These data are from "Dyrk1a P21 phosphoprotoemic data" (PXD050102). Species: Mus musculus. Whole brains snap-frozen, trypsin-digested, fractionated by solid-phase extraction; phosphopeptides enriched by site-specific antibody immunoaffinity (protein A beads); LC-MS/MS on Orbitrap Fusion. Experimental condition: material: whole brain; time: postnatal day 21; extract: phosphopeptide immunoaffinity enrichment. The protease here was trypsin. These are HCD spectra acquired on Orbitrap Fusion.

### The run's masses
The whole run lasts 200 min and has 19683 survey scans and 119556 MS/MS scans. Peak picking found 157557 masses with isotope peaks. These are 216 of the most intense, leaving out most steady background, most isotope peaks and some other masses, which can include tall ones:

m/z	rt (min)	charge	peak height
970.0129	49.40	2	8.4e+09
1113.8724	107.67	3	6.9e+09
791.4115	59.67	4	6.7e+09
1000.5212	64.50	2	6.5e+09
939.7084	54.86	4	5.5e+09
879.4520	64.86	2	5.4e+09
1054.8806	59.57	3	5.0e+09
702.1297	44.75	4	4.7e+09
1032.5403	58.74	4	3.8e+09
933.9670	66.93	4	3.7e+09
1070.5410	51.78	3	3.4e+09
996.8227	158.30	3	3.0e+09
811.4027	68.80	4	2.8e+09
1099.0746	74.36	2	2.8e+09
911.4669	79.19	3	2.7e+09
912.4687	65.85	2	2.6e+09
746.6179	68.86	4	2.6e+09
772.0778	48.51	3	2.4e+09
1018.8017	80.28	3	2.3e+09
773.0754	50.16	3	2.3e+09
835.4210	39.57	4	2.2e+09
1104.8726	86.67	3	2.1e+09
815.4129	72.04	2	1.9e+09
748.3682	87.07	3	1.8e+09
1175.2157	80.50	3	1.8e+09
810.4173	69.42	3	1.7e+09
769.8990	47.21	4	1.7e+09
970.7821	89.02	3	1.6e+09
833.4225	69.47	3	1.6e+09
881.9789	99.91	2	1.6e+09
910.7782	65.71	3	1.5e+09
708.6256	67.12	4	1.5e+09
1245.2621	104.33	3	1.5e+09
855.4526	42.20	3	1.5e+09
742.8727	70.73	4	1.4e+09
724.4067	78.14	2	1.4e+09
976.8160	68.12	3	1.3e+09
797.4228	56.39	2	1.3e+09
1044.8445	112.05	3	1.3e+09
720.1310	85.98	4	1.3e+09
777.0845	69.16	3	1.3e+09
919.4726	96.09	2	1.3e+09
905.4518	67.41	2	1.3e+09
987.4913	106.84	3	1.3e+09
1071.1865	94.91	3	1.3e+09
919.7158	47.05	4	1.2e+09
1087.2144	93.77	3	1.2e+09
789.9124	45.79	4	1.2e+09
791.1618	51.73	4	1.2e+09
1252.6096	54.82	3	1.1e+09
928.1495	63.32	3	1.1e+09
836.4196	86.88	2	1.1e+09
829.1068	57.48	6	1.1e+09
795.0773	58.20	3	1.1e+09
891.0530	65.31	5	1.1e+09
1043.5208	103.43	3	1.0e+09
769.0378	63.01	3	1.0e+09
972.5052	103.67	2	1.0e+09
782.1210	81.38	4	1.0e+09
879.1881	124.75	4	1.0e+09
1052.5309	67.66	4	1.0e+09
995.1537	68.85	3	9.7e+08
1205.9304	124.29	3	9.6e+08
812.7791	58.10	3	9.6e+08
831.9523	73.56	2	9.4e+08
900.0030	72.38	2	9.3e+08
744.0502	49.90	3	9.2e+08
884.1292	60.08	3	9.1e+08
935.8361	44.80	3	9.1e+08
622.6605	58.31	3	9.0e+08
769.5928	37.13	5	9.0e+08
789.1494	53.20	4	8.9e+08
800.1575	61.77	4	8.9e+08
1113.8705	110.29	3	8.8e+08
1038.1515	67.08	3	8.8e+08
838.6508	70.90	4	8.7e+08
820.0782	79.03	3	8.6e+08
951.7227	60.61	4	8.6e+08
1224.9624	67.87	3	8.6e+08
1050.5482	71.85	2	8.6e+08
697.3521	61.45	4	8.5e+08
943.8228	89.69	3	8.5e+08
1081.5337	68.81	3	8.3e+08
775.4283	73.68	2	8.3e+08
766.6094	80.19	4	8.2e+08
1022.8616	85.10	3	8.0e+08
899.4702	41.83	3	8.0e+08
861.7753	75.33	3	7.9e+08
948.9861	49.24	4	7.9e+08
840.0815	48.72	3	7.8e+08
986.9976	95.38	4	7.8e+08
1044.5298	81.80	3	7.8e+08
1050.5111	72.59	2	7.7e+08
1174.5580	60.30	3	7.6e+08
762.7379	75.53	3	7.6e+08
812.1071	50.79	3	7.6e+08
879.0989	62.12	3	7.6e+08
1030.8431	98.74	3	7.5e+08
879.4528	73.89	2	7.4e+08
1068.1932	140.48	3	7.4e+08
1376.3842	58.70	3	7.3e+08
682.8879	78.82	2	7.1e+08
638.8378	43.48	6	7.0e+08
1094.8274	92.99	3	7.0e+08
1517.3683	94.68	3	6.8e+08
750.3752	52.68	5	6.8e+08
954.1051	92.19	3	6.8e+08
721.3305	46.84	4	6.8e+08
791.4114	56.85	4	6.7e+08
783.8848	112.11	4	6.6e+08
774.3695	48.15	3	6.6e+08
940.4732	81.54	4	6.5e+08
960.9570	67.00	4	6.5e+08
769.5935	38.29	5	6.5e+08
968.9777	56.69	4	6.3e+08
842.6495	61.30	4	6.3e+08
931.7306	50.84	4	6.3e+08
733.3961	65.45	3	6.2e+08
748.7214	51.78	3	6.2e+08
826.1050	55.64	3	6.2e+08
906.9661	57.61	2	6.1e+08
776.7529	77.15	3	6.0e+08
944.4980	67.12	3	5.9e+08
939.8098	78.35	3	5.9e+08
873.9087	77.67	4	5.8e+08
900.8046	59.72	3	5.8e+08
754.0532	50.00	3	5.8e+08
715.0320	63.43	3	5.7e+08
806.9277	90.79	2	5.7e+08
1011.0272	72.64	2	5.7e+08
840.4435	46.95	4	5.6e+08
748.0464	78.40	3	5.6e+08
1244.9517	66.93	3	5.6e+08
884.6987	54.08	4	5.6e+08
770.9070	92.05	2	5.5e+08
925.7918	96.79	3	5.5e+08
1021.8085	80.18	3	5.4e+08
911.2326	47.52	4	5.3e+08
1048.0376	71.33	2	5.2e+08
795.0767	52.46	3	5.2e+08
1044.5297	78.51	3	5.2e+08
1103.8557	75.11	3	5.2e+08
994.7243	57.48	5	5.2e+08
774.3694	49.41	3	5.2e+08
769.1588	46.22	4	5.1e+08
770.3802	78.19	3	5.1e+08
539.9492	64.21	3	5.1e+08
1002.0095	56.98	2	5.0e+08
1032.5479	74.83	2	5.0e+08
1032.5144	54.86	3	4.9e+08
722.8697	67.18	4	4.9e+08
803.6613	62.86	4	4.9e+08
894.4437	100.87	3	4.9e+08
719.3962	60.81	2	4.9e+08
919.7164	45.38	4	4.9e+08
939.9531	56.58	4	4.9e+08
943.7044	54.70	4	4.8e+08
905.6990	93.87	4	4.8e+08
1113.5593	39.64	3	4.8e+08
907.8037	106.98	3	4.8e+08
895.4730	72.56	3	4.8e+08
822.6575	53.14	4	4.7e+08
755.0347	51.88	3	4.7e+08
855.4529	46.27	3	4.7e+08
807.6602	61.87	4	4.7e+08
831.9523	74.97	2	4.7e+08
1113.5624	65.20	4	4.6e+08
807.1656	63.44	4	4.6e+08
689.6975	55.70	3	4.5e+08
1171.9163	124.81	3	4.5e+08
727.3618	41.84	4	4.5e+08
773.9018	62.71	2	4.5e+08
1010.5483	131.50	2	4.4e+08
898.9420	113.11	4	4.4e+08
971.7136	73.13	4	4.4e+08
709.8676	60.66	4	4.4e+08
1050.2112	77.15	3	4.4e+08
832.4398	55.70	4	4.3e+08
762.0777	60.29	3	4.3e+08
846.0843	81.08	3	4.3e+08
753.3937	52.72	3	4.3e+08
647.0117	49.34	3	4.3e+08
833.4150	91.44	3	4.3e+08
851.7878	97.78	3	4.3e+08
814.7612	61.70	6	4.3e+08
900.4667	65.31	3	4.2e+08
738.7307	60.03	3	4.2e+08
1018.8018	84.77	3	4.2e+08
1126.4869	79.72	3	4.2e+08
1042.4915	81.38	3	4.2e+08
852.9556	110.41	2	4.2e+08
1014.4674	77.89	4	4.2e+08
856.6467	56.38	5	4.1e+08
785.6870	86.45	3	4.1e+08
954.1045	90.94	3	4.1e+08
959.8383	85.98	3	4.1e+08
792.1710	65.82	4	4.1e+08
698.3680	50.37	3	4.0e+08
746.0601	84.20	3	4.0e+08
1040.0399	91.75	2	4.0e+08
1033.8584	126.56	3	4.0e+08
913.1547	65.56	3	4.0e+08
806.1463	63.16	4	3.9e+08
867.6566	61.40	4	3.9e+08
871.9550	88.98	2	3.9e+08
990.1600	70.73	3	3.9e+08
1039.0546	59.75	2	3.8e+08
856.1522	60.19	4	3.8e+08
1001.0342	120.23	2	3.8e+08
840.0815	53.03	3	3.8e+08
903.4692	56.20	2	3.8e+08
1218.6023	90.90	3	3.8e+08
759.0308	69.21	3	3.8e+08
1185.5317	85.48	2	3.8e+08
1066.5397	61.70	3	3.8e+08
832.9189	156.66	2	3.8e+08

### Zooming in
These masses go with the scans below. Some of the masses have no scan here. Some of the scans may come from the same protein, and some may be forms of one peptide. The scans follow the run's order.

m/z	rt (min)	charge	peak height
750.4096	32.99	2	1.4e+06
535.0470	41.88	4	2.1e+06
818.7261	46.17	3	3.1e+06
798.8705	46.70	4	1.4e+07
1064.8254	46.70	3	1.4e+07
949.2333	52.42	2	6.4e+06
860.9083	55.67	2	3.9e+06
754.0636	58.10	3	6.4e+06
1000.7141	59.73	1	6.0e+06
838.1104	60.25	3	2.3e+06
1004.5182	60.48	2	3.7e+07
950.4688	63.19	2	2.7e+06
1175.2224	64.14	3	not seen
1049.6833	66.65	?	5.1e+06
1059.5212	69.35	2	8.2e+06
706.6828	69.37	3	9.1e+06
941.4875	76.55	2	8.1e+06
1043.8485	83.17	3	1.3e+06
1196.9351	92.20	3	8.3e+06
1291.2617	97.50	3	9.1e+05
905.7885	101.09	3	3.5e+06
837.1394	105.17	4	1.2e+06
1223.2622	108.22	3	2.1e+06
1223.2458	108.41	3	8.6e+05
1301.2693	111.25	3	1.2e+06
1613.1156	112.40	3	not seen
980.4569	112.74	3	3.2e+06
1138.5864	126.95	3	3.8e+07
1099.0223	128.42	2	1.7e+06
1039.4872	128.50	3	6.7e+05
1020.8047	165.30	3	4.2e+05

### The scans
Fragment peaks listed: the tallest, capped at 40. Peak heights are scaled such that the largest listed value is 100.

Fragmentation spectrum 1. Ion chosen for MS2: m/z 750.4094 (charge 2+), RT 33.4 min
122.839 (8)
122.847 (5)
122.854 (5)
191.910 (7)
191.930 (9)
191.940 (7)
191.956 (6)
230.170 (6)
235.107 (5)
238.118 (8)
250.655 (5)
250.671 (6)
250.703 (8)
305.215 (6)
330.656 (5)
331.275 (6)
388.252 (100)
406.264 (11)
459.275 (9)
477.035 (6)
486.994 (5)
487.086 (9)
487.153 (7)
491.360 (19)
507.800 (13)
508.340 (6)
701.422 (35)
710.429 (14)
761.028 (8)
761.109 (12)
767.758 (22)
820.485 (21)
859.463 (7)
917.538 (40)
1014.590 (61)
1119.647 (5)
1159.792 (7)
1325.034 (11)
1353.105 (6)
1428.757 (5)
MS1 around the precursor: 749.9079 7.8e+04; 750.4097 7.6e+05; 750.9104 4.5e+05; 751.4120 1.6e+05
Suggested sequence: (tmtpro)-T(ph)PPPSQGK(tmtpro)
Posterior probability: 65%
Other candidates: none of these - 35%
Interpreted peaks: 1014.590 y7, 917.538 y6, 701.422 parent-98^2, 820.485 y5, 507.800 y7^2, 459.275 y6^2, 305.215 intact tag, 508.340 y2

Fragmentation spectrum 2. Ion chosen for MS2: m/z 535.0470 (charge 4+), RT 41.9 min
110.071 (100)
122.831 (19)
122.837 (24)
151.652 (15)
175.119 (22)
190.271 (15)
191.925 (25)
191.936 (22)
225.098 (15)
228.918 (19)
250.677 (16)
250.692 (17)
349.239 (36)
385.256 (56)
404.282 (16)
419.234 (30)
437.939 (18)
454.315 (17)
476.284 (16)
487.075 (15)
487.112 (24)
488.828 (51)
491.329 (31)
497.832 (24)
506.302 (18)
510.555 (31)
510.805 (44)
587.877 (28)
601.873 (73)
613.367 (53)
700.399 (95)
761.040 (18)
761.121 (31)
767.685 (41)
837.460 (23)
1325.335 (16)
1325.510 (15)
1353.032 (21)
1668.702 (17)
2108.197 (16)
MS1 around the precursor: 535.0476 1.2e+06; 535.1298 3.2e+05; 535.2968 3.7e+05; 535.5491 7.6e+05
Suggested sequence: (tmtpro)-VAK(tmtpro)S(ph)PEHSVEPIR
Posterior probability: 99%
Other candidates: nothing close
Interpreted peaks: 110.071 H immonium, 700.399 y6, 601.873 b6-98^2, 385.256 y3, 613.367 y5, 488.828 b4-98^2, 510.805 parent-98^4 13C, 510.555 parent-98^4, 419.234 y7^2, 837.460 y7, 175.119 y1, 454.315 b3^2, 404.282 b1, 225.098 internal HS

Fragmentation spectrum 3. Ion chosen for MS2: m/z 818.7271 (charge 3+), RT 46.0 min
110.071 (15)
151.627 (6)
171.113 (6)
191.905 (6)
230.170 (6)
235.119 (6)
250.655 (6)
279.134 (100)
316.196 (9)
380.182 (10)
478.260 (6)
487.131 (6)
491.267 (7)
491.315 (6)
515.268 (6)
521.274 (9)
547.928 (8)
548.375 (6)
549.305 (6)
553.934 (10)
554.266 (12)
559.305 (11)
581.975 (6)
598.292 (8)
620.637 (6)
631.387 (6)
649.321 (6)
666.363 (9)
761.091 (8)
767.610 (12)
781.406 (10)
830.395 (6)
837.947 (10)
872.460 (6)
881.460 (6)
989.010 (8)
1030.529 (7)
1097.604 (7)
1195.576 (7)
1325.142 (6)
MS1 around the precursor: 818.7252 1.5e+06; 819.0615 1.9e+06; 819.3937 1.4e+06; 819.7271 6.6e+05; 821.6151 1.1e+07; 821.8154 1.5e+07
Suggested sequence: (tmtpro)-RTS(ph)HSELPHTELSSQTPY
Posterior probability: 60%
Other candidates: (tmtpro)-RT(ph)SHSELPHTELSSQTPY - 20%; (tmtpro)-RTSHS(ph)ELPHTELSSQTPY - 5%
The site of the modification is ambiguous.
Interpreted peaks (first sequence): 279.134 y2, 110.071 H immonium, 380.182 y3, 837.947 b12-98^2, 781.406 b11-98^2, 666.363 b9-98^2, 316.196 b3-98^2, 989.010 b15-98^2, 598.292 b7^2, 1195.576 b7, 1097.604 b7-98, 830.395 b11^2, 235.119 internal PH, 549.305 b7-98^2, 881.460 b13-98^2, 631.387 b3-98

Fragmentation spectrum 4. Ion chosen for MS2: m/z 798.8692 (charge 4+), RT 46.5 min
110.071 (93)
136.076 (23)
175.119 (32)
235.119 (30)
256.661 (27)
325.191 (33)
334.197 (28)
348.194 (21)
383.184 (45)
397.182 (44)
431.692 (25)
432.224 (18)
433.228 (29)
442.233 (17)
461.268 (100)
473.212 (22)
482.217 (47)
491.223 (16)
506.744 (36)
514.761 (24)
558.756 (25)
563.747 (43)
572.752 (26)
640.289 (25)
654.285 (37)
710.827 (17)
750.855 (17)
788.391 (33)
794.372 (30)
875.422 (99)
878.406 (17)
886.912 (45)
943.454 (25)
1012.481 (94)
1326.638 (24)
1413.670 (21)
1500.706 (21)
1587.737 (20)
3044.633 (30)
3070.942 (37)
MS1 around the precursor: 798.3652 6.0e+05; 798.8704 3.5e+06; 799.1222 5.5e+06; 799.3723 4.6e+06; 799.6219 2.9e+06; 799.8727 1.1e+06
Suggested sequence: (tmtpro)-SS(ph)PHSTYYIGQSSSGGSIHSNLEQER
Posterior probability: 60%
Other candidates: (tmtpro)-S(ph)SPHSTYYIGQSSSGGSIHSNLEQER - 35%
The site of the modification is ambiguous.
Interpreted peaks (first sequence): 461.268 b2-98, 875.422 y7, 1012.481 y8, 110.071 H immonium, 482.217 b6-18^2, 886.912 y17^2, 397.182 b4^2, 563.747 b7-18^2, 654.285 b8^2, 506.744 y8^2, 788.391 y6, 175.119 y1, 235.119 internal PH, 794.372 y15^2, 572.752 b7^2, 943.454 y18^2, 431.692 b5-18^2, 1326.638 y12, 136.076 Y immonium, 1413.670 y13, 1500.706 y14, 348.194 b4-98^2, 1587.737 y15, 432.224 y3, 442.233 b6-98^2, 710.827 b9^2, 878.406 y17-17^2, 750.855 y14^2, 491.223 b6^2

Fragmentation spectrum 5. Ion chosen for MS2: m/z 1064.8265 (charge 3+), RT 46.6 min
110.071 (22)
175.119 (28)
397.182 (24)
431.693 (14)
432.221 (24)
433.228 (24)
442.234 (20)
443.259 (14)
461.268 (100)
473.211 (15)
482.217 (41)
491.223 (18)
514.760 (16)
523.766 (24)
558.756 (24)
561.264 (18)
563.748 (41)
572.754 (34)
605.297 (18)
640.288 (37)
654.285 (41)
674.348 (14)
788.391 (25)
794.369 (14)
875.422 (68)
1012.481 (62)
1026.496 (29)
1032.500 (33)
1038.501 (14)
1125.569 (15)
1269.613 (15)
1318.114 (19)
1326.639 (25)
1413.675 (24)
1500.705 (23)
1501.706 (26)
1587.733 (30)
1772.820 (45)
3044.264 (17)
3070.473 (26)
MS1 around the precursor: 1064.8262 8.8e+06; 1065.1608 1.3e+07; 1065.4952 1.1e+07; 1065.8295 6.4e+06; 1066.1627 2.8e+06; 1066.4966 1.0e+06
Suggested sequence: (tmtpro)-S(ph)SPHSTYYIGQSSSGGSIHSNLEQER
Posterior probability: 80%
Other candidates: (tmtpro)-SS(ph)PHSTYYIGQSSSGGSIHSNLEQER - 15%
The site of the modification is ambiguous.
Interpreted peaks (first sequence): 461.268 b2-98, 875.422 y7, 1012.481 y8, 1772.820 y17, 482.217 b6-18^2, 563.748 b7-18^2, 654.285 b8^2, 572.754 b7^2, 1587.733 y15, 175.119 y1, 1501.706 y14 13C, 788.391 y6, 1326.639 y12, 397.182 b4^2, 1413.675 y13, 523.766 b7-98^2, 432.221 y3, 1500.705 y14, 110.071 H immonium, 442.234 b6-98^2, 605.297 b8-98^2, 561.264 y4, 491.223 b6^2, 1269.613 y11, 1125.569 y9, 794.369 y15^2, 674.348 y5, 431.693 b5-18^2

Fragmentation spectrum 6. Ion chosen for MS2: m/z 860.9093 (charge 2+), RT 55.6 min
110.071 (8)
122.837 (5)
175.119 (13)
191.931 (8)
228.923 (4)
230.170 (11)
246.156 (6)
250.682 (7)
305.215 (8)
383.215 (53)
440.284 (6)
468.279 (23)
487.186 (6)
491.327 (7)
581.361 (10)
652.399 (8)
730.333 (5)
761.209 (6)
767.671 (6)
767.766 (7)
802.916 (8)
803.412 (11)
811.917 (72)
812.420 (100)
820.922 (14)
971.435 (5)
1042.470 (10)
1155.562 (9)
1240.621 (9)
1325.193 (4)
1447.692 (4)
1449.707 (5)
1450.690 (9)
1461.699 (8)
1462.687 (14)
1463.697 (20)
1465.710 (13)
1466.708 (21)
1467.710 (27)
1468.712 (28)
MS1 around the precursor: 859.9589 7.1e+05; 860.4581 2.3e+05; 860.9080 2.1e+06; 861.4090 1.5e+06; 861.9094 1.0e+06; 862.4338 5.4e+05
Suggested sequence: (tmtpro)-YLATAS(ph)TMDHAR
Posterior probability: 65%
Other candidates: (tmtpro)-YLAT(ph)ASTMDHAR - 30%
The site of the modification is ambiguous.
Interpreted peaks (first sequence): 812.420 parent-98^2 13C, 811.917 parent-98^2, 383.215 y3, 468.279 b1, 175.119 y1, 581.361 b2, 1042.470 y10-98, 1240.621 b9-98, 1155.562 y11-98, 110.071 H immonium, 305.215 intact tag, 652.399 b3, 440.284 a1, 246.156 y2, 730.333 y6, 971.435 y9-98

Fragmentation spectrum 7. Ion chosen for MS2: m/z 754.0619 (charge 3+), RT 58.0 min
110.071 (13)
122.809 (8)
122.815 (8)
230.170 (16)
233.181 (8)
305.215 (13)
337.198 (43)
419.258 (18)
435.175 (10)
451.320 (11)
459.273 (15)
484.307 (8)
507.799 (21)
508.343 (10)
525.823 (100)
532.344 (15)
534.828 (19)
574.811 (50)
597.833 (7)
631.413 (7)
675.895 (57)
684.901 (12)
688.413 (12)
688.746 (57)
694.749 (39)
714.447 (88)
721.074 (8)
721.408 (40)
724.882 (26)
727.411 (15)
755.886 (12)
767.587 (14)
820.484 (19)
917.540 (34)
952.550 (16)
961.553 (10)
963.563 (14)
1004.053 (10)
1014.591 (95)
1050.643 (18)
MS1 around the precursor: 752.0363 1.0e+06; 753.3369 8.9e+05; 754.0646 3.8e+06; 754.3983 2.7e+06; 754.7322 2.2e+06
Suggested sequence: (tmtpro)-NIVT(ph)PRT(ph)PPPSQGK(tmtpro)
Posterior probability: 99%
Other candidates: nothing close
Interpreted peaks: 1014.591 y7, 714.447 b4-98, 675.895 y10-98^2, 574.811 b7-98^2, 721.408 parent-98^3, 917.540 y6, 724.882 y10^2, 507.799 y7^2, 820.484 y5, 419.258 b1, 459.273 y6^2, 532.344 b2, 305.215 intact tag, 451.320 y1, 435.175 internal T(ph)PR, 508.343 y2, 484.307 b6-98^2, 631.413 b3

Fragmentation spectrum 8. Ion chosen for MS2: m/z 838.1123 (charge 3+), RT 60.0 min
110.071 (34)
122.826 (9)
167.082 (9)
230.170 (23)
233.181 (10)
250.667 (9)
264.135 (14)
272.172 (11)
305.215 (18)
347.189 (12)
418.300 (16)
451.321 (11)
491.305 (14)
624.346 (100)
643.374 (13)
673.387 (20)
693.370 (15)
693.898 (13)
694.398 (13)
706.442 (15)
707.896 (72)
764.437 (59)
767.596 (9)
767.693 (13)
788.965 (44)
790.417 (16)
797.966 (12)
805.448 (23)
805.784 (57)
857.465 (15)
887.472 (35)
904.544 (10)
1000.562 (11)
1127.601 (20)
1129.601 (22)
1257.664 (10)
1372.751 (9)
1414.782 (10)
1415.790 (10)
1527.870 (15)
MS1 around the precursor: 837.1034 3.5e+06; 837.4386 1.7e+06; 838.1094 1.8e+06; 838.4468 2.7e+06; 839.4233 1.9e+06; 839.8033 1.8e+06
Suggested sequence: (tmtpro)-K(tmtpro)YQEQELPPS(ph)PPSAPR
Posterior probability: 99%
Other candidates: nothing close
Interpreted peaks: 624.346 y6, 707.896 b6^2, 764.437 b7^2, 805.784 parent-98^3 13C, 887.472 y9-98, 805.448 parent-98^3, 1129.601 y11-98, 305.215 intact tag, 790.417 y8-98, 1527.870 b7, 693.370 y7-98, 643.374 b5^2, 347.189 y7-98^2, 272.172 y2, 1000.562 y10-98, 1257.664 y12-98, 1415.790 b6 13C, 1414.782 b6

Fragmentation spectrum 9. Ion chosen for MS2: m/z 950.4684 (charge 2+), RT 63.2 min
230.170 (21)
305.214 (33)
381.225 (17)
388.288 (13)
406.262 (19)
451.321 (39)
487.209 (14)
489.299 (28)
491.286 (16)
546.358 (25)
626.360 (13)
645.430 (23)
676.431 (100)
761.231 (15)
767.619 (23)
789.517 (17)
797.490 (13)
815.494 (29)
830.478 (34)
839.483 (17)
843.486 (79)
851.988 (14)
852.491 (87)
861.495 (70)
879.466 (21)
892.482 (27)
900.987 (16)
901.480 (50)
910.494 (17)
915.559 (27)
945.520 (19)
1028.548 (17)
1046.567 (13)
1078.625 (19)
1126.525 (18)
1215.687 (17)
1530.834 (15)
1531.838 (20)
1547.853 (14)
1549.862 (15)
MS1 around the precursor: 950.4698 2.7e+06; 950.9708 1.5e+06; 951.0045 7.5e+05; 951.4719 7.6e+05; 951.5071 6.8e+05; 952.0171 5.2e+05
Suggested sequence: (tmtpro)-TT(ph)HYGS(ph)LPQK(tmtpro)
Posterior probability: 95%
Other candidates: nothing close
Interpreted peaks: 676.431 y3, 901.480 parent-98^2, 451.321 y1, 305.214 intact tag, 489.299 b2-98, 915.559 y6-98, 406.262 b1, 1078.625 y7-98, 1126.525 b7-98, 789.517 y4, 1215.687 y8-98, 626.360 b3-98

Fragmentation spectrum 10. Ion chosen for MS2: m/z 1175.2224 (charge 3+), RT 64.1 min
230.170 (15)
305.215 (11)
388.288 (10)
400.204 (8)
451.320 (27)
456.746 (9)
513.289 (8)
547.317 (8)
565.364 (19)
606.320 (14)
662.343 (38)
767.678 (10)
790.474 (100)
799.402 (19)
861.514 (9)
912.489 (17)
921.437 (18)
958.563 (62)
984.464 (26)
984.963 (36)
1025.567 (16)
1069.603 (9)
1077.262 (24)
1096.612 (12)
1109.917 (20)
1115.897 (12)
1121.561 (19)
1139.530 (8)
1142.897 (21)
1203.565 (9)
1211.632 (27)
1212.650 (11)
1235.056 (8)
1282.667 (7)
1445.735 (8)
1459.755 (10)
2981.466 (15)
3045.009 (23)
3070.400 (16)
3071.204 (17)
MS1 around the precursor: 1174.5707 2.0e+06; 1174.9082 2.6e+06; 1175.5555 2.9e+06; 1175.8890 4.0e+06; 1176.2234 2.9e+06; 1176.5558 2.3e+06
Suggested sequence: (tmtpro)-DGFFLSDNQHTC(cam)IQRPEGM(ox)NC(cam)MNK(tmtpro)
Posterior probability: 35%
Other candidates: (tmtpro)-DGFFLSDNQHTC(cam)IQRPEGMNC(cam)M(ox)NK(tmtpro) - 20%; none of these - 45%
The site of the modification is ambiguous.
Interpreted peaks (first sequence): 984.963 b14^2 13C, 451.320 y1, 984.464 b14^2, 565.364 y2, 606.320 b3-18, 305.215 intact tag

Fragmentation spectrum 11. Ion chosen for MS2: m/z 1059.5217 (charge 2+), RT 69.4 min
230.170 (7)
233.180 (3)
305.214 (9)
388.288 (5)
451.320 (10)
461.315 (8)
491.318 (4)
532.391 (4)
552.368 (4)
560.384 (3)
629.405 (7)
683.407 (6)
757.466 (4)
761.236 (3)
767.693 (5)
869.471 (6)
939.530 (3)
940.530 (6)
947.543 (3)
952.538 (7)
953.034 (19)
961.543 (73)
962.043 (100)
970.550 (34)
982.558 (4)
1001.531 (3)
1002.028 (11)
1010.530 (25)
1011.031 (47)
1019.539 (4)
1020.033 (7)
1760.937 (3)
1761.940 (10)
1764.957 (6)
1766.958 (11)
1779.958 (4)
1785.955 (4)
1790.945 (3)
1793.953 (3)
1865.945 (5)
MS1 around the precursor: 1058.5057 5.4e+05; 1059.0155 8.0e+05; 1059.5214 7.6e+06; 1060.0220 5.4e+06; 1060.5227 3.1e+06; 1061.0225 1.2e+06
Suggested sequence: (tmtpro)-RVS(ph)QNS(ph)LGEMTK(tmtpro)
Posterior probability: 99%
Other candidates: nothing close
Interpreted peaks: 1011.031 parent-98^2 13C, 1010.530 parent-98^2, 451.320 y1, 305.214 intact tag, 461.315 b1, 629.405 b3-98, 683.407 y3, 869.471 y5, 757.466 b4-98, 982.558 y6, 552.368 y2, 532.391 a2, 560.384 b2

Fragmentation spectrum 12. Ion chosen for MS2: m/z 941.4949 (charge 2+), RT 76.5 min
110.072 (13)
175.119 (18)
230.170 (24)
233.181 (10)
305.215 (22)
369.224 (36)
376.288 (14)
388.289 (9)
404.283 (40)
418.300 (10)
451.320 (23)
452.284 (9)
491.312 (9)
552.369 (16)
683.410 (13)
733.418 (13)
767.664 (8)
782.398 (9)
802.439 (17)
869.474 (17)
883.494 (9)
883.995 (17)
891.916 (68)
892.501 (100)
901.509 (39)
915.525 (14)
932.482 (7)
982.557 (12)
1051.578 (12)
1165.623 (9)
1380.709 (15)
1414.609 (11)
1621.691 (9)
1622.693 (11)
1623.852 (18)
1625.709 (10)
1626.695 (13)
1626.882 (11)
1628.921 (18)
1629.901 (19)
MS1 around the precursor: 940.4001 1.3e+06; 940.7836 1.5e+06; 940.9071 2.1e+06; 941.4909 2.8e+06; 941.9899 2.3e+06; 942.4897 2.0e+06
Relative to scan 11, the neutral mass is about 236.05 Da lighter. Recurring here: that scan's y1, y2, y3, y5 and y6.
Suggested sequence: (tmtpro)-VSQNS(ph)LGEMTK(tmtpro)
Posterior probability: 90%
Other candidates: nothing close
Interpreted peaks: 892.501 parent-98^2, 404.283 b1, 451.320 y1, 305.215 intact tag, 802.439 b5-98, 869.474 y5, 552.369 y2, 1380.709 y10-98, 376.288 a1, 915.525 b6-98, 683.410 y3, 733.418 b4, 1051.578 y7-98, 982.557 y6, 1165.623 y8-98, 491.312 b2, 932.482 parent-18^2

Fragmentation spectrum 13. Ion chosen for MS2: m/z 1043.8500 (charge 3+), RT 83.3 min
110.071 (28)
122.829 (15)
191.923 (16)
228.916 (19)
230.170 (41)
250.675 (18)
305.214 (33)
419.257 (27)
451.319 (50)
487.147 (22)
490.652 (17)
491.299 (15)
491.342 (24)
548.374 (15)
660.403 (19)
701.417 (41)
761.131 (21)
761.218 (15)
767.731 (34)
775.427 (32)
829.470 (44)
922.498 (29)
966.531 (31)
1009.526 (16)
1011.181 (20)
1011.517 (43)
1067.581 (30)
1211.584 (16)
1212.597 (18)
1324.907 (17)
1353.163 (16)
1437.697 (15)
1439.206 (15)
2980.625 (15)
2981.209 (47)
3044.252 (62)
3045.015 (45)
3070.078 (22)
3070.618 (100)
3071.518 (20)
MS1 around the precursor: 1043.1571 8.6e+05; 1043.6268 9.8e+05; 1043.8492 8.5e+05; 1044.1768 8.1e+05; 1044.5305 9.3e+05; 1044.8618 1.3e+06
Suggested sequence: (tmtpro)-NIQDFSSDS(ph)NEQVTLTHQSYK(tmtpro)
Posterior probability: 45%
Other candidates: (tmtpro)-NIQDFSSDSNEQVT(ph)LTHQSYK(tmtpro) - 40%; none of these - 15%
The site of the modification is ambiguous.
Interpreted peaks (first sequence): 451.319 y1, 829.470 y4, 1011.517 parent-98^3 13C, 701.417 y3, 305.214 intact tag, 775.427 b4, 966.531 y5, 1067.581 y6, 922.498 b5, 110.071 H immonium, 419.257 b1, 1011.181 parent-98^3, 660.403 b3, 1212.597 b8 13C, 1211.584 b8, 1009.526 b6

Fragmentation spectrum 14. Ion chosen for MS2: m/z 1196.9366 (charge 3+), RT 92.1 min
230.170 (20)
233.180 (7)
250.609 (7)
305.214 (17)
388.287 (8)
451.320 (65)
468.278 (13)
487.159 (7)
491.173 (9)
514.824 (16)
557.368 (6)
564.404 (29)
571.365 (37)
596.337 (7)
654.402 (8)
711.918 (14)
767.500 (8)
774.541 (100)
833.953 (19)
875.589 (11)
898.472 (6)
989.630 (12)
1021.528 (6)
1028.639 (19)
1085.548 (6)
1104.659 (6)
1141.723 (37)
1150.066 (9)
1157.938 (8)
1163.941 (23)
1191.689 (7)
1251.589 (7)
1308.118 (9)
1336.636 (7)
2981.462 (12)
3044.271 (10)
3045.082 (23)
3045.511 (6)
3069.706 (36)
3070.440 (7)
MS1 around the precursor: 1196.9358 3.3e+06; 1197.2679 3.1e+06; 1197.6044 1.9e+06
Suggested sequence: (tmtpro)-YQK(tmtpro)LPS(ph)DEDESGTEESDNTPLLK(tmtpro) as its M+1 isotope
Posterior probability: 99%
Other candidates: nothing close
Interpreted peaks: 774.541 y4, 451.320 y1, 571.365 b4^2, 1141.723 b4, 564.404 y2, 1163.941 parent-98^3, 1028.639 b3, 833.953 b9-98^2, 305.214 intact tag, 514.824 b3^2, 711.918 b7-98^2, 468.278 b1, 989.630 y6, 875.589 y5, 1308.118 b18-98^2, 1150.066 b15-98^2, 654.402 b6-98^2, 1191.689 y8, 596.337 b2, 898.472 b10-98^2, 1085.548 b14-98^2, 1104.659 y7

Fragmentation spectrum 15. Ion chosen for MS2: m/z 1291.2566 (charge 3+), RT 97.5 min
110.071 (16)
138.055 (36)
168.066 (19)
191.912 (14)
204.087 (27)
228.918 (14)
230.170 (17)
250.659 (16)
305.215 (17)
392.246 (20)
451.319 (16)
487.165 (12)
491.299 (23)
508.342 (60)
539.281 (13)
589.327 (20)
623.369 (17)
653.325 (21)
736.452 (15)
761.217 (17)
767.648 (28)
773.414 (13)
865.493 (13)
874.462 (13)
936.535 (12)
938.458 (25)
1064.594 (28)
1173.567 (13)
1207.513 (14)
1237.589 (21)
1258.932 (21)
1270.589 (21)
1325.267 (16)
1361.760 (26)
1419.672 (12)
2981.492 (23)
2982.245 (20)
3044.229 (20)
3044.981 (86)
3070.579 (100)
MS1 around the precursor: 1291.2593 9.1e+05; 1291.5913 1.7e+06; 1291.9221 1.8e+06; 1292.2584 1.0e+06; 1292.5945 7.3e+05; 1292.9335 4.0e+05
Suggested sequence: (tmtpro)-SM(ox)NPSTPSDGTFGQGFHC(cam)DS(ph)PSLGAAELDGK(tmtpro)
Posterior probability: 75%
Other candidates: (tmtpro)-SM(ox)NPSTPSDGT(ph)FGQGFHC(cam)DSPSLGAAELDGK(tmtpro) - 5%; none of these - 20%
The site of the modification is ambiguous.
Interpreted peaks (first sequence): 508.342 y2, 1064.594 y8, 1361.760 y11, 938.458 b6, 653.325 b3, 589.327 b3-64, 392.246 b1, 305.215 intact tag, 623.369 y3, 451.319 y1, 110.071 H immonium, 736.452 y4, 539.281 b2, 1173.567 b9-64, 874.462 b6-64, 865.493 y5, 773.414 y13-98^2, 936.535 y6

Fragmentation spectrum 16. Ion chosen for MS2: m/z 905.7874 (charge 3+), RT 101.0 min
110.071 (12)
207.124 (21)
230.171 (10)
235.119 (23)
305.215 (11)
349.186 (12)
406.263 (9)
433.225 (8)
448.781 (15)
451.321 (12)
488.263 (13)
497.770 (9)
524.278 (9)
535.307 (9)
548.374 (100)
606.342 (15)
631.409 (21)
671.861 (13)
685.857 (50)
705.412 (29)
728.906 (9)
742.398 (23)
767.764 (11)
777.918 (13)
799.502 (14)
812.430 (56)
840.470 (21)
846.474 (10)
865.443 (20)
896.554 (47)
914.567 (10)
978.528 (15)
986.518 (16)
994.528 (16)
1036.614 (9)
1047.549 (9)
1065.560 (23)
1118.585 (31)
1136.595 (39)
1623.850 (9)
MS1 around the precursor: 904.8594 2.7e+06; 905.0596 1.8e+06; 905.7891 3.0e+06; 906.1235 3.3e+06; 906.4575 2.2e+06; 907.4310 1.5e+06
Suggested sequence: (tmtpro)-TEAVC(cam)LSAPHLAS(ph)PPAT(ph)PK(tmtpro)
Posterior probability: 99%
Other candidates: nothing close
Interpreted peaks: 548.374 y2, 812.430 b13-98^2, 685.857 b10^2, 896.554 y6-98, 1136.595 b8, 1118.585 b8-18, 705.412 b4, 1065.560 b7, 235.119 internal PH, 742.398 b11^2, 631.409 y3-98, 207.124 internal PH-28, 865.443 b5, 994.528 y6, 448.781 y6-98^2, 606.342 b3, 978.528 b6, 799.502 y5-98, 777.918 b12^2, 451.321 y1, 110.071 H immonium, 305.215 intact tag, 535.307 b2, 497.770 y6^2, 1623.850 b13-98, 1047.549 b7-18, 406.263 b1

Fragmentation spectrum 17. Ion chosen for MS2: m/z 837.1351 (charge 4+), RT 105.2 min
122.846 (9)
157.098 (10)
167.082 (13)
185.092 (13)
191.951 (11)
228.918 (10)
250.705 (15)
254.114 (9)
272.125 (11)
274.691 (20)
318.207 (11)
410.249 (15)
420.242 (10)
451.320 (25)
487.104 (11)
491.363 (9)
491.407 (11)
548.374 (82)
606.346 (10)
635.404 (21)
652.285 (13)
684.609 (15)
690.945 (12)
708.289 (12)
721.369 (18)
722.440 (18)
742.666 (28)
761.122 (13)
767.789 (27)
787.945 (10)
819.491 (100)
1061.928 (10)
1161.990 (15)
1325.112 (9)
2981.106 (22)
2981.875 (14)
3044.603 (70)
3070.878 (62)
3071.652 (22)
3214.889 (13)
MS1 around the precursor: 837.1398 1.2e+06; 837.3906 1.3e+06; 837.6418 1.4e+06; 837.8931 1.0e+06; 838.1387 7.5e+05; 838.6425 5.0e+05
Suggested sequence: (tmtpro)-AGC(cam)QY(ph)Y(ph)APHLDQTGNWPWTSPK(tmtpro)
Posterior probability: 40%
Other candidates: (tmtpro)-AGC(cam)QY(ph)YAPHLDQTGNWPWT(ph)SPK(tmtpro) - 5%; (tmtpro)-AGC(cam)QY(ph)YAPHLDQT(ph)GNWPWTSPK(tmtpro) - 5%; none of these - 50%
The site of the modification is ambiguous.
Interpreted peaks (first sequence): 548.374 y2, 451.320 y1, 635.404 y3, 274.691 y2^2, 721.369 b4, 318.207 y3^2, 1061.928 b15-18^2

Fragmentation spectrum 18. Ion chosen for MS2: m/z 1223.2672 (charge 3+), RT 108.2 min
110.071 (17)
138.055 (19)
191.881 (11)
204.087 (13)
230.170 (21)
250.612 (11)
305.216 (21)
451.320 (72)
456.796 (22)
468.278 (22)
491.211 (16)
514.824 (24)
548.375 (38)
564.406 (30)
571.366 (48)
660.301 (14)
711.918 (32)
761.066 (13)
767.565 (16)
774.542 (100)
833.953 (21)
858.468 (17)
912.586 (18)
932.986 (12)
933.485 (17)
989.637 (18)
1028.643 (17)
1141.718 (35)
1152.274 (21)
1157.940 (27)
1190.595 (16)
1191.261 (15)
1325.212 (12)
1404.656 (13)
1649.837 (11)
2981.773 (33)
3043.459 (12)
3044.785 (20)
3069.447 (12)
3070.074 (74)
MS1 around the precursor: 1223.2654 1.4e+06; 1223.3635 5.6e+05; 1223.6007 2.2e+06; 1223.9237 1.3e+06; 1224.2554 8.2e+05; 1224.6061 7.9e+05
Suggested sequence: (tmtpro)-YQK(tmtpro)LPS(ph)DEDESGTEES(ph)DNTPLLK(tmtpro)
Posterior probability: 50%
Other candidates: (tmtpro)-YQK(tmtpro)LPS(ph)DEDES(ph)GTEESDNTPLLK(tmtpro) - 20%; (tmtpro)-YQK(tmtpro)LPS(ph)DEDESGT(ph)EESDNTPLLK(tmtpro) - 10%; none of these - 20%
The site of the modification is ambiguous.
Interpreted peaks (first sequence): 774.542 y4, 451.320 y1, 571.366 b4^2, 1141.718 b4, 711.918 b7-98^2, 564.406 y2, 514.824 b3^2, 468.278 b1, 305.216 intact tag, 833.953 b9-98^2, 989.637 y6, 1028.643 b3, 1190.595 parent-98^3, 1649.837 b8

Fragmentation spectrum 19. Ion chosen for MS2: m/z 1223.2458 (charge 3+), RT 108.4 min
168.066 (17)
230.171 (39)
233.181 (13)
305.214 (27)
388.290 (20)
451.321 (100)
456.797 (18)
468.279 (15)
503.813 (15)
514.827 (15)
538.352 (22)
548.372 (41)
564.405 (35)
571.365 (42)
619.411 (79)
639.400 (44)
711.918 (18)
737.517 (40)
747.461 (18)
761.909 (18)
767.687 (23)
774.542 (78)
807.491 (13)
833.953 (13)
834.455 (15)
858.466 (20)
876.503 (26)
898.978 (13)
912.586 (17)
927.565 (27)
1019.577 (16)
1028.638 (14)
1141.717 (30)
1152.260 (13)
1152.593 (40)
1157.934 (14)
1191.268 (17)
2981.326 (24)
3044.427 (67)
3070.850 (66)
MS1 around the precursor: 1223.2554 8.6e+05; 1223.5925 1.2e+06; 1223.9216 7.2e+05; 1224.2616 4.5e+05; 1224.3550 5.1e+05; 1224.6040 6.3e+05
Suggested sequence: (tmtpro)-YQK(tmtpro)LPS(ph)DEDESGTEESDNT(ph)PLLK(tmtpro)
Posterior probability: 60%
Other candidates: (tmtpro)-YQK(tmtpro)LPS(ph)DEDESGTEES(ph)DNTPLLK(tmtpro) - 20%; (tmtpro)-YQK(tmtpro)LPS(ph)DEDES(ph)GTEESDNTPLLK(tmtpro) - 5%; none of these - 15%
The site of the modification is ambiguous.
Interpreted peaks (first sequence): 451.321 y1, 774.542 y4, 571.365 b4^2, 564.405 y2, 1141.717 b4, 305.214 intact tag, 711.918 b7-98^2, 834.455 b9-98^2 13C, 514.827 b3^2, 468.279 b1, 1028.638 b3, 833.953 b9-98^2

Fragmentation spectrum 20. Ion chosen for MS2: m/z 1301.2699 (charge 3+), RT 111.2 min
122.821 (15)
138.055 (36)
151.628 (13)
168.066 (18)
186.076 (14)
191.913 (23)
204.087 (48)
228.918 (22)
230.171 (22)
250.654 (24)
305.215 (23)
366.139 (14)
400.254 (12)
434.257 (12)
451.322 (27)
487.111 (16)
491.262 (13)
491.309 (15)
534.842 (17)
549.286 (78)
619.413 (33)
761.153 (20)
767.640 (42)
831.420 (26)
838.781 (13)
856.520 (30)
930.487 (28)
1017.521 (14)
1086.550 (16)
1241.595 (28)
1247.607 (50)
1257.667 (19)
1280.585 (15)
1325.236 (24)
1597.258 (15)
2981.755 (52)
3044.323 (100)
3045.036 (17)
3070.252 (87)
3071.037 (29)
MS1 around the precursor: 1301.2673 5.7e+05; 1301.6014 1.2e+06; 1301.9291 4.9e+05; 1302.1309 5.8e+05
Suggested sequence: (tmtpro)-EDPGQVSS(ph)FFNSEEAESGEDEDIVGPM(ox)PAK(tmtpro)
Posterior probability: 40%
Other candidates: (tmtpro)-EDPGQVSSFFNS(ph)EEAESGEDEDIVGPM(ox)PAK(tmtpro) - 25%; (tmtpro)-EDPGQVSSFFNSEEAES(ph)GEDEDIVGPM(ox)PAK(tmtpro) - 20%; none of these - 15%
The site of the modification is ambiguous.
Interpreted peaks (first sequence): 549.286 b2, 619.413 y3, 856.520 y6-64, 930.487 b6, 451.322 y1, 831.420 b5, 305.215 intact tag, 1086.550 b8-98, 1017.521 b7, 434.257 b1

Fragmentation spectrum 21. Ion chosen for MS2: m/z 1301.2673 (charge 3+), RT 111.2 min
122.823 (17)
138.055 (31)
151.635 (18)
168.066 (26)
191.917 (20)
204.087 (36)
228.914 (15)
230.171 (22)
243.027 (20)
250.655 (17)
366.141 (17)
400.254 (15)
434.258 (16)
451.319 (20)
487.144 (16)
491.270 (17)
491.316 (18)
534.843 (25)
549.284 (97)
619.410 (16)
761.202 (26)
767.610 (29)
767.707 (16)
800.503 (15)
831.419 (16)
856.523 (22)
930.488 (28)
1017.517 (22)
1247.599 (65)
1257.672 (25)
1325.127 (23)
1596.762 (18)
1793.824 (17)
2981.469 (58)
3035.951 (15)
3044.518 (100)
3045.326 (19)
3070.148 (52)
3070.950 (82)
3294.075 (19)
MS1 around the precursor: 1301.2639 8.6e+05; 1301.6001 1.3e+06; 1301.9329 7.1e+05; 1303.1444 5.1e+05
Suggested sequence: (tmtpro)-EDPGQVSS(ph)FFNSEEAESGEDEDIVGPM(ox)PAK(tmtpro)
Posterior probability: 35%
Other candidates: (tmtpro)-EDPGQVSSFFNS(ph)EEAESGEDEDIVGPM(ox)PAK(tmtpro) - 10%; (tmtpro)-EDPGQVSSFFNSEEAES(ph)GEDEDIVGPM(ox)PAK(tmtpro) - 10%; none of these - 45%
The site of the modification is ambiguous.
Interpreted peaks (first sequence): 549.284 b2, 930.488 b6, 856.523 y6-64, 1017.517 b7, 451.319 y1, 434.258 b1, 831.419 b5, 619.410 y3

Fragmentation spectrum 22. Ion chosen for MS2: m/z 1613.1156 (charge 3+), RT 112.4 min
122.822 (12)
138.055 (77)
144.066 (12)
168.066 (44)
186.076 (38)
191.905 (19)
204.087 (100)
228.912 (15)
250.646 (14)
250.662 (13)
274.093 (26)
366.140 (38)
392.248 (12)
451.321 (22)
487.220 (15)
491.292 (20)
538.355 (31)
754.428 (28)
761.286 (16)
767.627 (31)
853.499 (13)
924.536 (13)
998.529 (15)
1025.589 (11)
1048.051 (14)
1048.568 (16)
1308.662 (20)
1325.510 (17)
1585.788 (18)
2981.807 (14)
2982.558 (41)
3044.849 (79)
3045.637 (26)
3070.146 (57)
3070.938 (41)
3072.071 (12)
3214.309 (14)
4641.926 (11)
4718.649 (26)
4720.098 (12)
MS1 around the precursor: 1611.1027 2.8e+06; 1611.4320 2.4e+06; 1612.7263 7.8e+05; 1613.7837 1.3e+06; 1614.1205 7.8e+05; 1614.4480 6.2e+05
Suggested sequence: (tmtpro)-SVGK(tmtpro)LSQTASEDS(ph)DVFGEADAIQNNGTSAEDTAVTDSK(tmtpro)
Posterior probability: 35%
Other candidates: (tmtpro)-SVGK(tmtpro)LSQTAS(ph)EDSDVFGEADAIQNNGTSAEDTAVTDSK(tmtpro) - 30%; (tmtpro)-SVGK(tmtpro)LS(ph)QTASEDSDVFGEADAIQNNGTSAEDTAVTDSK(tmtpro) - 15%; (tmtpro)-SVGK(tmtpro)LSQT(ph)ASEDSDVFGEADAIQNNGTSAEDTAVTDSK(tmtpro) - 10%
The site of the modification is ambiguous.
Interpreted peaks (first sequence): 538.355 y2, 754.428 y4, 451.321 y1, 1585.788 y13, 998.529 b14-98^2, 853.499 y5, 924.536 y6, 392.248 b1, 1025.589 y7

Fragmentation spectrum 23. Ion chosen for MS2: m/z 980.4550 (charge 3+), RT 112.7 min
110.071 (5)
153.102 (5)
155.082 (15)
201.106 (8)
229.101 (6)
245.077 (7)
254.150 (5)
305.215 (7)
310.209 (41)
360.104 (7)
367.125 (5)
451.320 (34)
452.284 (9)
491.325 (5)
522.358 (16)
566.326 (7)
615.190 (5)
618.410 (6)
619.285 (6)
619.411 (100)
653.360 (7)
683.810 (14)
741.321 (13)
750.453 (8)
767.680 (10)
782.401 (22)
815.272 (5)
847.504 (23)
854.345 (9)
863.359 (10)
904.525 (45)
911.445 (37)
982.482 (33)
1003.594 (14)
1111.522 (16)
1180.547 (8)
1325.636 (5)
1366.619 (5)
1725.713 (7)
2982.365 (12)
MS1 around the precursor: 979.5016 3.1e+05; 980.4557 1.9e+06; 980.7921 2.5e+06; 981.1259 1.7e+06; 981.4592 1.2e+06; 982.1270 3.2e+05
Suggested sequence: (tmtpro)-FNSEEAES(ph)GEDEDIVGPMPAK(tmtpro)
Posterior probability: 99%
Other candidates: nothing close
Interpreted peaks: 619.411 y3, 904.525 y6, 310.209 y3^2, 911.445 b5, 451.320 y1, 982.482 b6, 847.504 y5, 782.401 b4, 522.358 y2, 1111.522 b7, 155.082 internal GP, 1003.594 y7, 452.284 b1, 750.453 y4, 1180.547 b8-98, 201.106 internal PM-28, 305.215 intact tag, 566.326 b2, 1725.713 b13-98, 653.360 b3, 360.104 internal DED, 245.077 internal ED, 229.101 internal PM, 254.150 internal VGP, 1366.619 b10-98

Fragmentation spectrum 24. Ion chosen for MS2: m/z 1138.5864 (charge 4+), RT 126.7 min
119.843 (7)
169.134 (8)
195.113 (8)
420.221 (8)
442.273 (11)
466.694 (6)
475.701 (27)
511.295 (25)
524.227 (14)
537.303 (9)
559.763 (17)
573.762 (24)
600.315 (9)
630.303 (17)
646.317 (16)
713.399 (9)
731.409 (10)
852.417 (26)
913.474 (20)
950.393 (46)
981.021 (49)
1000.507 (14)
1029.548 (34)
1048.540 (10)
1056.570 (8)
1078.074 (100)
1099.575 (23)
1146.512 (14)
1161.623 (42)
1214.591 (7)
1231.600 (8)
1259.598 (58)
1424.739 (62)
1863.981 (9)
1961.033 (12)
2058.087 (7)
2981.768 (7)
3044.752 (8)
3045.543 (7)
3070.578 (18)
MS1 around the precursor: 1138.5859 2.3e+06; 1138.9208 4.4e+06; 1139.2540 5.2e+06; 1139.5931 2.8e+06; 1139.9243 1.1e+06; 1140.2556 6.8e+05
Suggested sequence: not identified

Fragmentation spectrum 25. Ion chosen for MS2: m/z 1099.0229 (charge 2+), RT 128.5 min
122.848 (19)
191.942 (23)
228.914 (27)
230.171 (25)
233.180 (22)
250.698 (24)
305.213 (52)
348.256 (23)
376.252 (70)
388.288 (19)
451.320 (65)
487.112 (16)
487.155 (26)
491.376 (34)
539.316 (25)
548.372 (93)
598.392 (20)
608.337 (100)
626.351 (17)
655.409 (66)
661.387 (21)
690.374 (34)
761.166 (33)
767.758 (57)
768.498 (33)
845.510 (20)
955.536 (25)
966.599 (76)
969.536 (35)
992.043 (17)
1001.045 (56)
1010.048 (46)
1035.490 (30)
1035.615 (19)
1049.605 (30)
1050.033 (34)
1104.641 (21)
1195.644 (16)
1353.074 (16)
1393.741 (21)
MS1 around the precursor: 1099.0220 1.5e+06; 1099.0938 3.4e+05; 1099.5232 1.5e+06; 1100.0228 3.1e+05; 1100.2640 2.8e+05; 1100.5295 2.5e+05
Suggested sequence: (tmtpro)-AYS(ph)PTC(cam)S(ph)PTLGFK(tmtpro)
Posterior probability: 85%
Other candidates: (tmtpro)-AYSPT(ph)C(cam)S(ph)PTLGFK(tmtpro) - 10%
The site of the modification is ambiguous.
Interpreted peaks (first sequence): 608.337 b3-98, 966.599 y6, 376.252 b1, 655.409 y3, 451.320 y1, 305.213 intact tag, 1050.033 parent-98^2, 768.498 y4, 539.316 b2, 348.256 a1, 1393.741 y10-98, 598.392 y2, 1035.615 y7-98, 1195.644 y8-98

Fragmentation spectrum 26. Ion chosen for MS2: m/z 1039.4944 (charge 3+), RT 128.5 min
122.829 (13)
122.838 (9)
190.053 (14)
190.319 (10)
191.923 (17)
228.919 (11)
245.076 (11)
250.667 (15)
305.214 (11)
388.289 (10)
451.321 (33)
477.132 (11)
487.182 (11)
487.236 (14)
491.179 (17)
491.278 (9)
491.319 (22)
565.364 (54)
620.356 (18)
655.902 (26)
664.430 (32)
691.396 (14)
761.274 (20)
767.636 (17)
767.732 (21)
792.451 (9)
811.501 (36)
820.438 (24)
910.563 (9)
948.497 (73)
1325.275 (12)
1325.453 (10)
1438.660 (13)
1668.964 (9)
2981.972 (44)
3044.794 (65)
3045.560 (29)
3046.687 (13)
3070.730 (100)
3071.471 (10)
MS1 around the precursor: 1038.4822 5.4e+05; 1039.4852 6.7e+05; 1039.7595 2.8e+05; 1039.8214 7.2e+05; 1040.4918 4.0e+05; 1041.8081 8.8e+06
Suggested sequence: (tmtpro)-SLDAEQPDYDLDS(ph)EDEVFVNK(tmtpro)
Posterior probability: 90%
Other candidates: (tmtpro)-SLDAEQPDY(ph)DLDSEDEVFVNK(tmtpro) - 5%
The site of the modification is ambiguous.
Interpreted peaks (first sequence): 948.497 b6, 565.364 y2, 811.501 y4, 451.321 y1, 664.430 y3, 820.438 b5, 620.356 b3, 491.179 internal PDYD, 691.396 b4, 1438.660 b10, 305.214 intact tag, 910.563 y5

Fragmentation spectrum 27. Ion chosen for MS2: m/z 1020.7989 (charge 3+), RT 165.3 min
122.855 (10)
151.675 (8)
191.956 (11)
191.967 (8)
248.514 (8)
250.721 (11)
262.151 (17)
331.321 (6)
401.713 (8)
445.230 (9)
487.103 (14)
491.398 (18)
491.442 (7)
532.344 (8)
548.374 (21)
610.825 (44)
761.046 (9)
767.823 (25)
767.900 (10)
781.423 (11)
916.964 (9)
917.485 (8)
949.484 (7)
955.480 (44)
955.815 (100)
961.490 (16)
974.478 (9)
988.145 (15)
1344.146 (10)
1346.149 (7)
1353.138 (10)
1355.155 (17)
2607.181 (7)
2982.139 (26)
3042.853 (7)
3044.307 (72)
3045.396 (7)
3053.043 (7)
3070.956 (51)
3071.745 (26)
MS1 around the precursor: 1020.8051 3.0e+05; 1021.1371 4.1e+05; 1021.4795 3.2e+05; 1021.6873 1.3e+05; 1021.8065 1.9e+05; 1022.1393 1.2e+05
Suggested sequence: (tmtpro)-S(ph)LLDSDDS(ph)SDLLDFALSASRPESR
Posterior probability: 30%
Other candidates: (tmtpro)-SLLDS(ph)DDS(ph)SDLLDFALSASRPESR - 20%; (tmtpro)-S(ph)LLDSDDSS(ph)DLLDFALSASRPESR - 20%; (tmtpro)-SLLDS(ph)DDSS(ph)DLLDFALSASRPESR - 15%
The site of the modification is ambiguous.
Interpreted peaks (first sequence): 610.825 y11^2, 262.151 y2, 988.145 parent-98^3, 781.423 y14^2, 916.964 y17-98^2, 974.478 y18-98^2, 445.230 y8^2, 917.485 b6-98, 401.713 y7^2

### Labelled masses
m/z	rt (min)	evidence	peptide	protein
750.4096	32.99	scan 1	(tmtpro)-T(ph)PPPSQGK(tmtpro) (uncertain)	Mbp, if the peptide is right
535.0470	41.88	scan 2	(tmtpro)-VAK(tmtpro)S(ph)PEHSVEPIR	Kidins220
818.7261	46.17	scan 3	(tmtpro)-RTS(ph)HSELPHTELSSQTPY (site uncertain)	Kidins220
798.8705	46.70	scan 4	(tmtpro)-SS(ph)PHSTYYIGQSSSGGSIHSNLEQER (site uncertain)	Kidins220
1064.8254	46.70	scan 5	(tmtpro)-S(ph)SPHSTYYIGQSSSGGSIHSNLEQER (site uncertain)	Kidins220
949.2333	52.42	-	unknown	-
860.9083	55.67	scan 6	(tmtpro)-YLATAS(ph)TMDHAR (site uncertain)	Mbp
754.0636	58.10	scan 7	(tmtpro)-NIVT(ph)PRT(ph)PPPSQGK(tmtpro)	Mbp
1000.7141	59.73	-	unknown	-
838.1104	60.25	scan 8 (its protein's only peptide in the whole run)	(tmtpro)-K(tmtpro)YQEQELPPS(ph)PPSAPR	Rras (rests on one peptide)
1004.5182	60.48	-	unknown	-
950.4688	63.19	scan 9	(tmtpro)-TT(ph)HYGS(ph)LPQK(tmtpro)	Mbp
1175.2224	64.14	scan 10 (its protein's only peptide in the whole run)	(tmtpro)-DGFFLSDNQHTC(cam)IQRPEGM(ox)NC(cam)MNK(tmtpro) (only a guess)	Scube3, if the peptide is right (rests on one peptide)
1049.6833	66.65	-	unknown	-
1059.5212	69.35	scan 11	(tmtpro)-RVS(ph)QNS(ph)LGEMTK(tmtpro)	Kidins220
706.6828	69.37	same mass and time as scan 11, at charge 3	(tmtpro)-RVS(ph)QNS(ph)LGEMTK(tmtpro)	Kidins220
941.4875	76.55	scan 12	(tmtpro)-VSQNS(ph)LGEMTK(tmtpro)	Kidins220
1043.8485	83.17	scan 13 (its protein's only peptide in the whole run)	(tmtpro)-NIQDFSSDS(ph)NEQVTLTHQSYK(tmtpro) (site uncertain)	Thsd7b (rests on one peptide)
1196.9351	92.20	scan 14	(tmtpro)-YQK(tmtpro)LPS(ph)DEDESGTEESDNTPLLK(tmtpro) as its M+1 isotope	Kidins220
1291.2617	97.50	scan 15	(tmtpro)-SM(ox)NPSTPSDGTFGQGFHC(cam)DS(ph)PSLGAAELDGK(tmtpro) (site uncertain)	Ahdc1
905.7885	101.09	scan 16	(tmtpro)-TEAVC(cam)LSAPHLAS(ph)PPAT(ph)PK(tmtpro)	Ahdc1
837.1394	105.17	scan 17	(tmtpro)-AGC(cam)QY(ph)Y(ph)APHLDQTGNWPWTSPK(tmtpro) (only a guess)	Epc1, if the peptide is right
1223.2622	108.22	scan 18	(tmtpro)-YQK(tmtpro)LPS(ph)DEDESGTEES(ph)DNTPLLK(tmtpro) (site uncertain)	Kidins220
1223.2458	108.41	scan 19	(tmtpro)-YQK(tmtpro)LPS(ph)DEDESGTEESDNT(ph)PLLK(tmtpro) (site uncertain)	Kidins220
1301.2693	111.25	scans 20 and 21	(tmtpro)-EDPGQVSS(ph)FFNSEEAESGEDEDIVGPM(ox)PAK(tmtpro) (site uncertain)	Gpalpp1
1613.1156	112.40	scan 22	(tmtpro)-SVGK(tmtpro)LSQTASEDS(ph)DVFGEADAIQNNGTSAEDTAVTDSK(tmtpro) (site uncertain)	Mbp
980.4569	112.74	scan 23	(tmtpro)-FNSEEAES(ph)GEDEDIVGPMPAK(tmtpro)	Gpalpp1
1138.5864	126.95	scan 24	unknown	-
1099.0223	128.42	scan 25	(tmtpro)-AYS(ph)PTC(cam)S(ph)PTLGFK(tmtpro) (site uncertain)	Ahdc1
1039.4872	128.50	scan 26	(tmtpro)-SLDAEQPDYDLDS(ph)EDEVFVNK(tmtpro) (site uncertain)	Epc1
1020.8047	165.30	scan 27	(tmtpro)-S(ph)LLDSDDS(ph)SDLLDFALSASRPESR (site uncertain)	Ahdc1

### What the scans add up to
- Scans 2, 3, 4, 5, 11, 12, 14, 18 and 19: 6 peptides of Kinase D-interacting substrate of 220 kDa (Kidins220, E9Q9B7). These scans cover residues 880-891, 1330-1347, 1433-1458, 1539-1561 and 1575-1587 of its 1793 residues.
- Scans 6, 7, 9 and 22: 4 peptides of Myelin basic protein (Mbp, P04370). These scans cover residues 31-68, 146-157, 196-205 and 223-236 of its 250 residues. Scan 1 may belong here too.
- Scans 15, 16, 25 and 27: 4 peptides of Transcription factor Gibbin (Ahdc1, Q6PAL7). These scans cover residues 838-861, 1341-1371, 1390-1402 and 1486-1504 of its 1594 residues.
- Scans 20 and 23: 2 peptides of GPALPP motifs-containing protein 1 (Gpalpp1, Q69ZC8). These scans cover residues 130-159 of its 346 residues. Scan 21 may belong here too.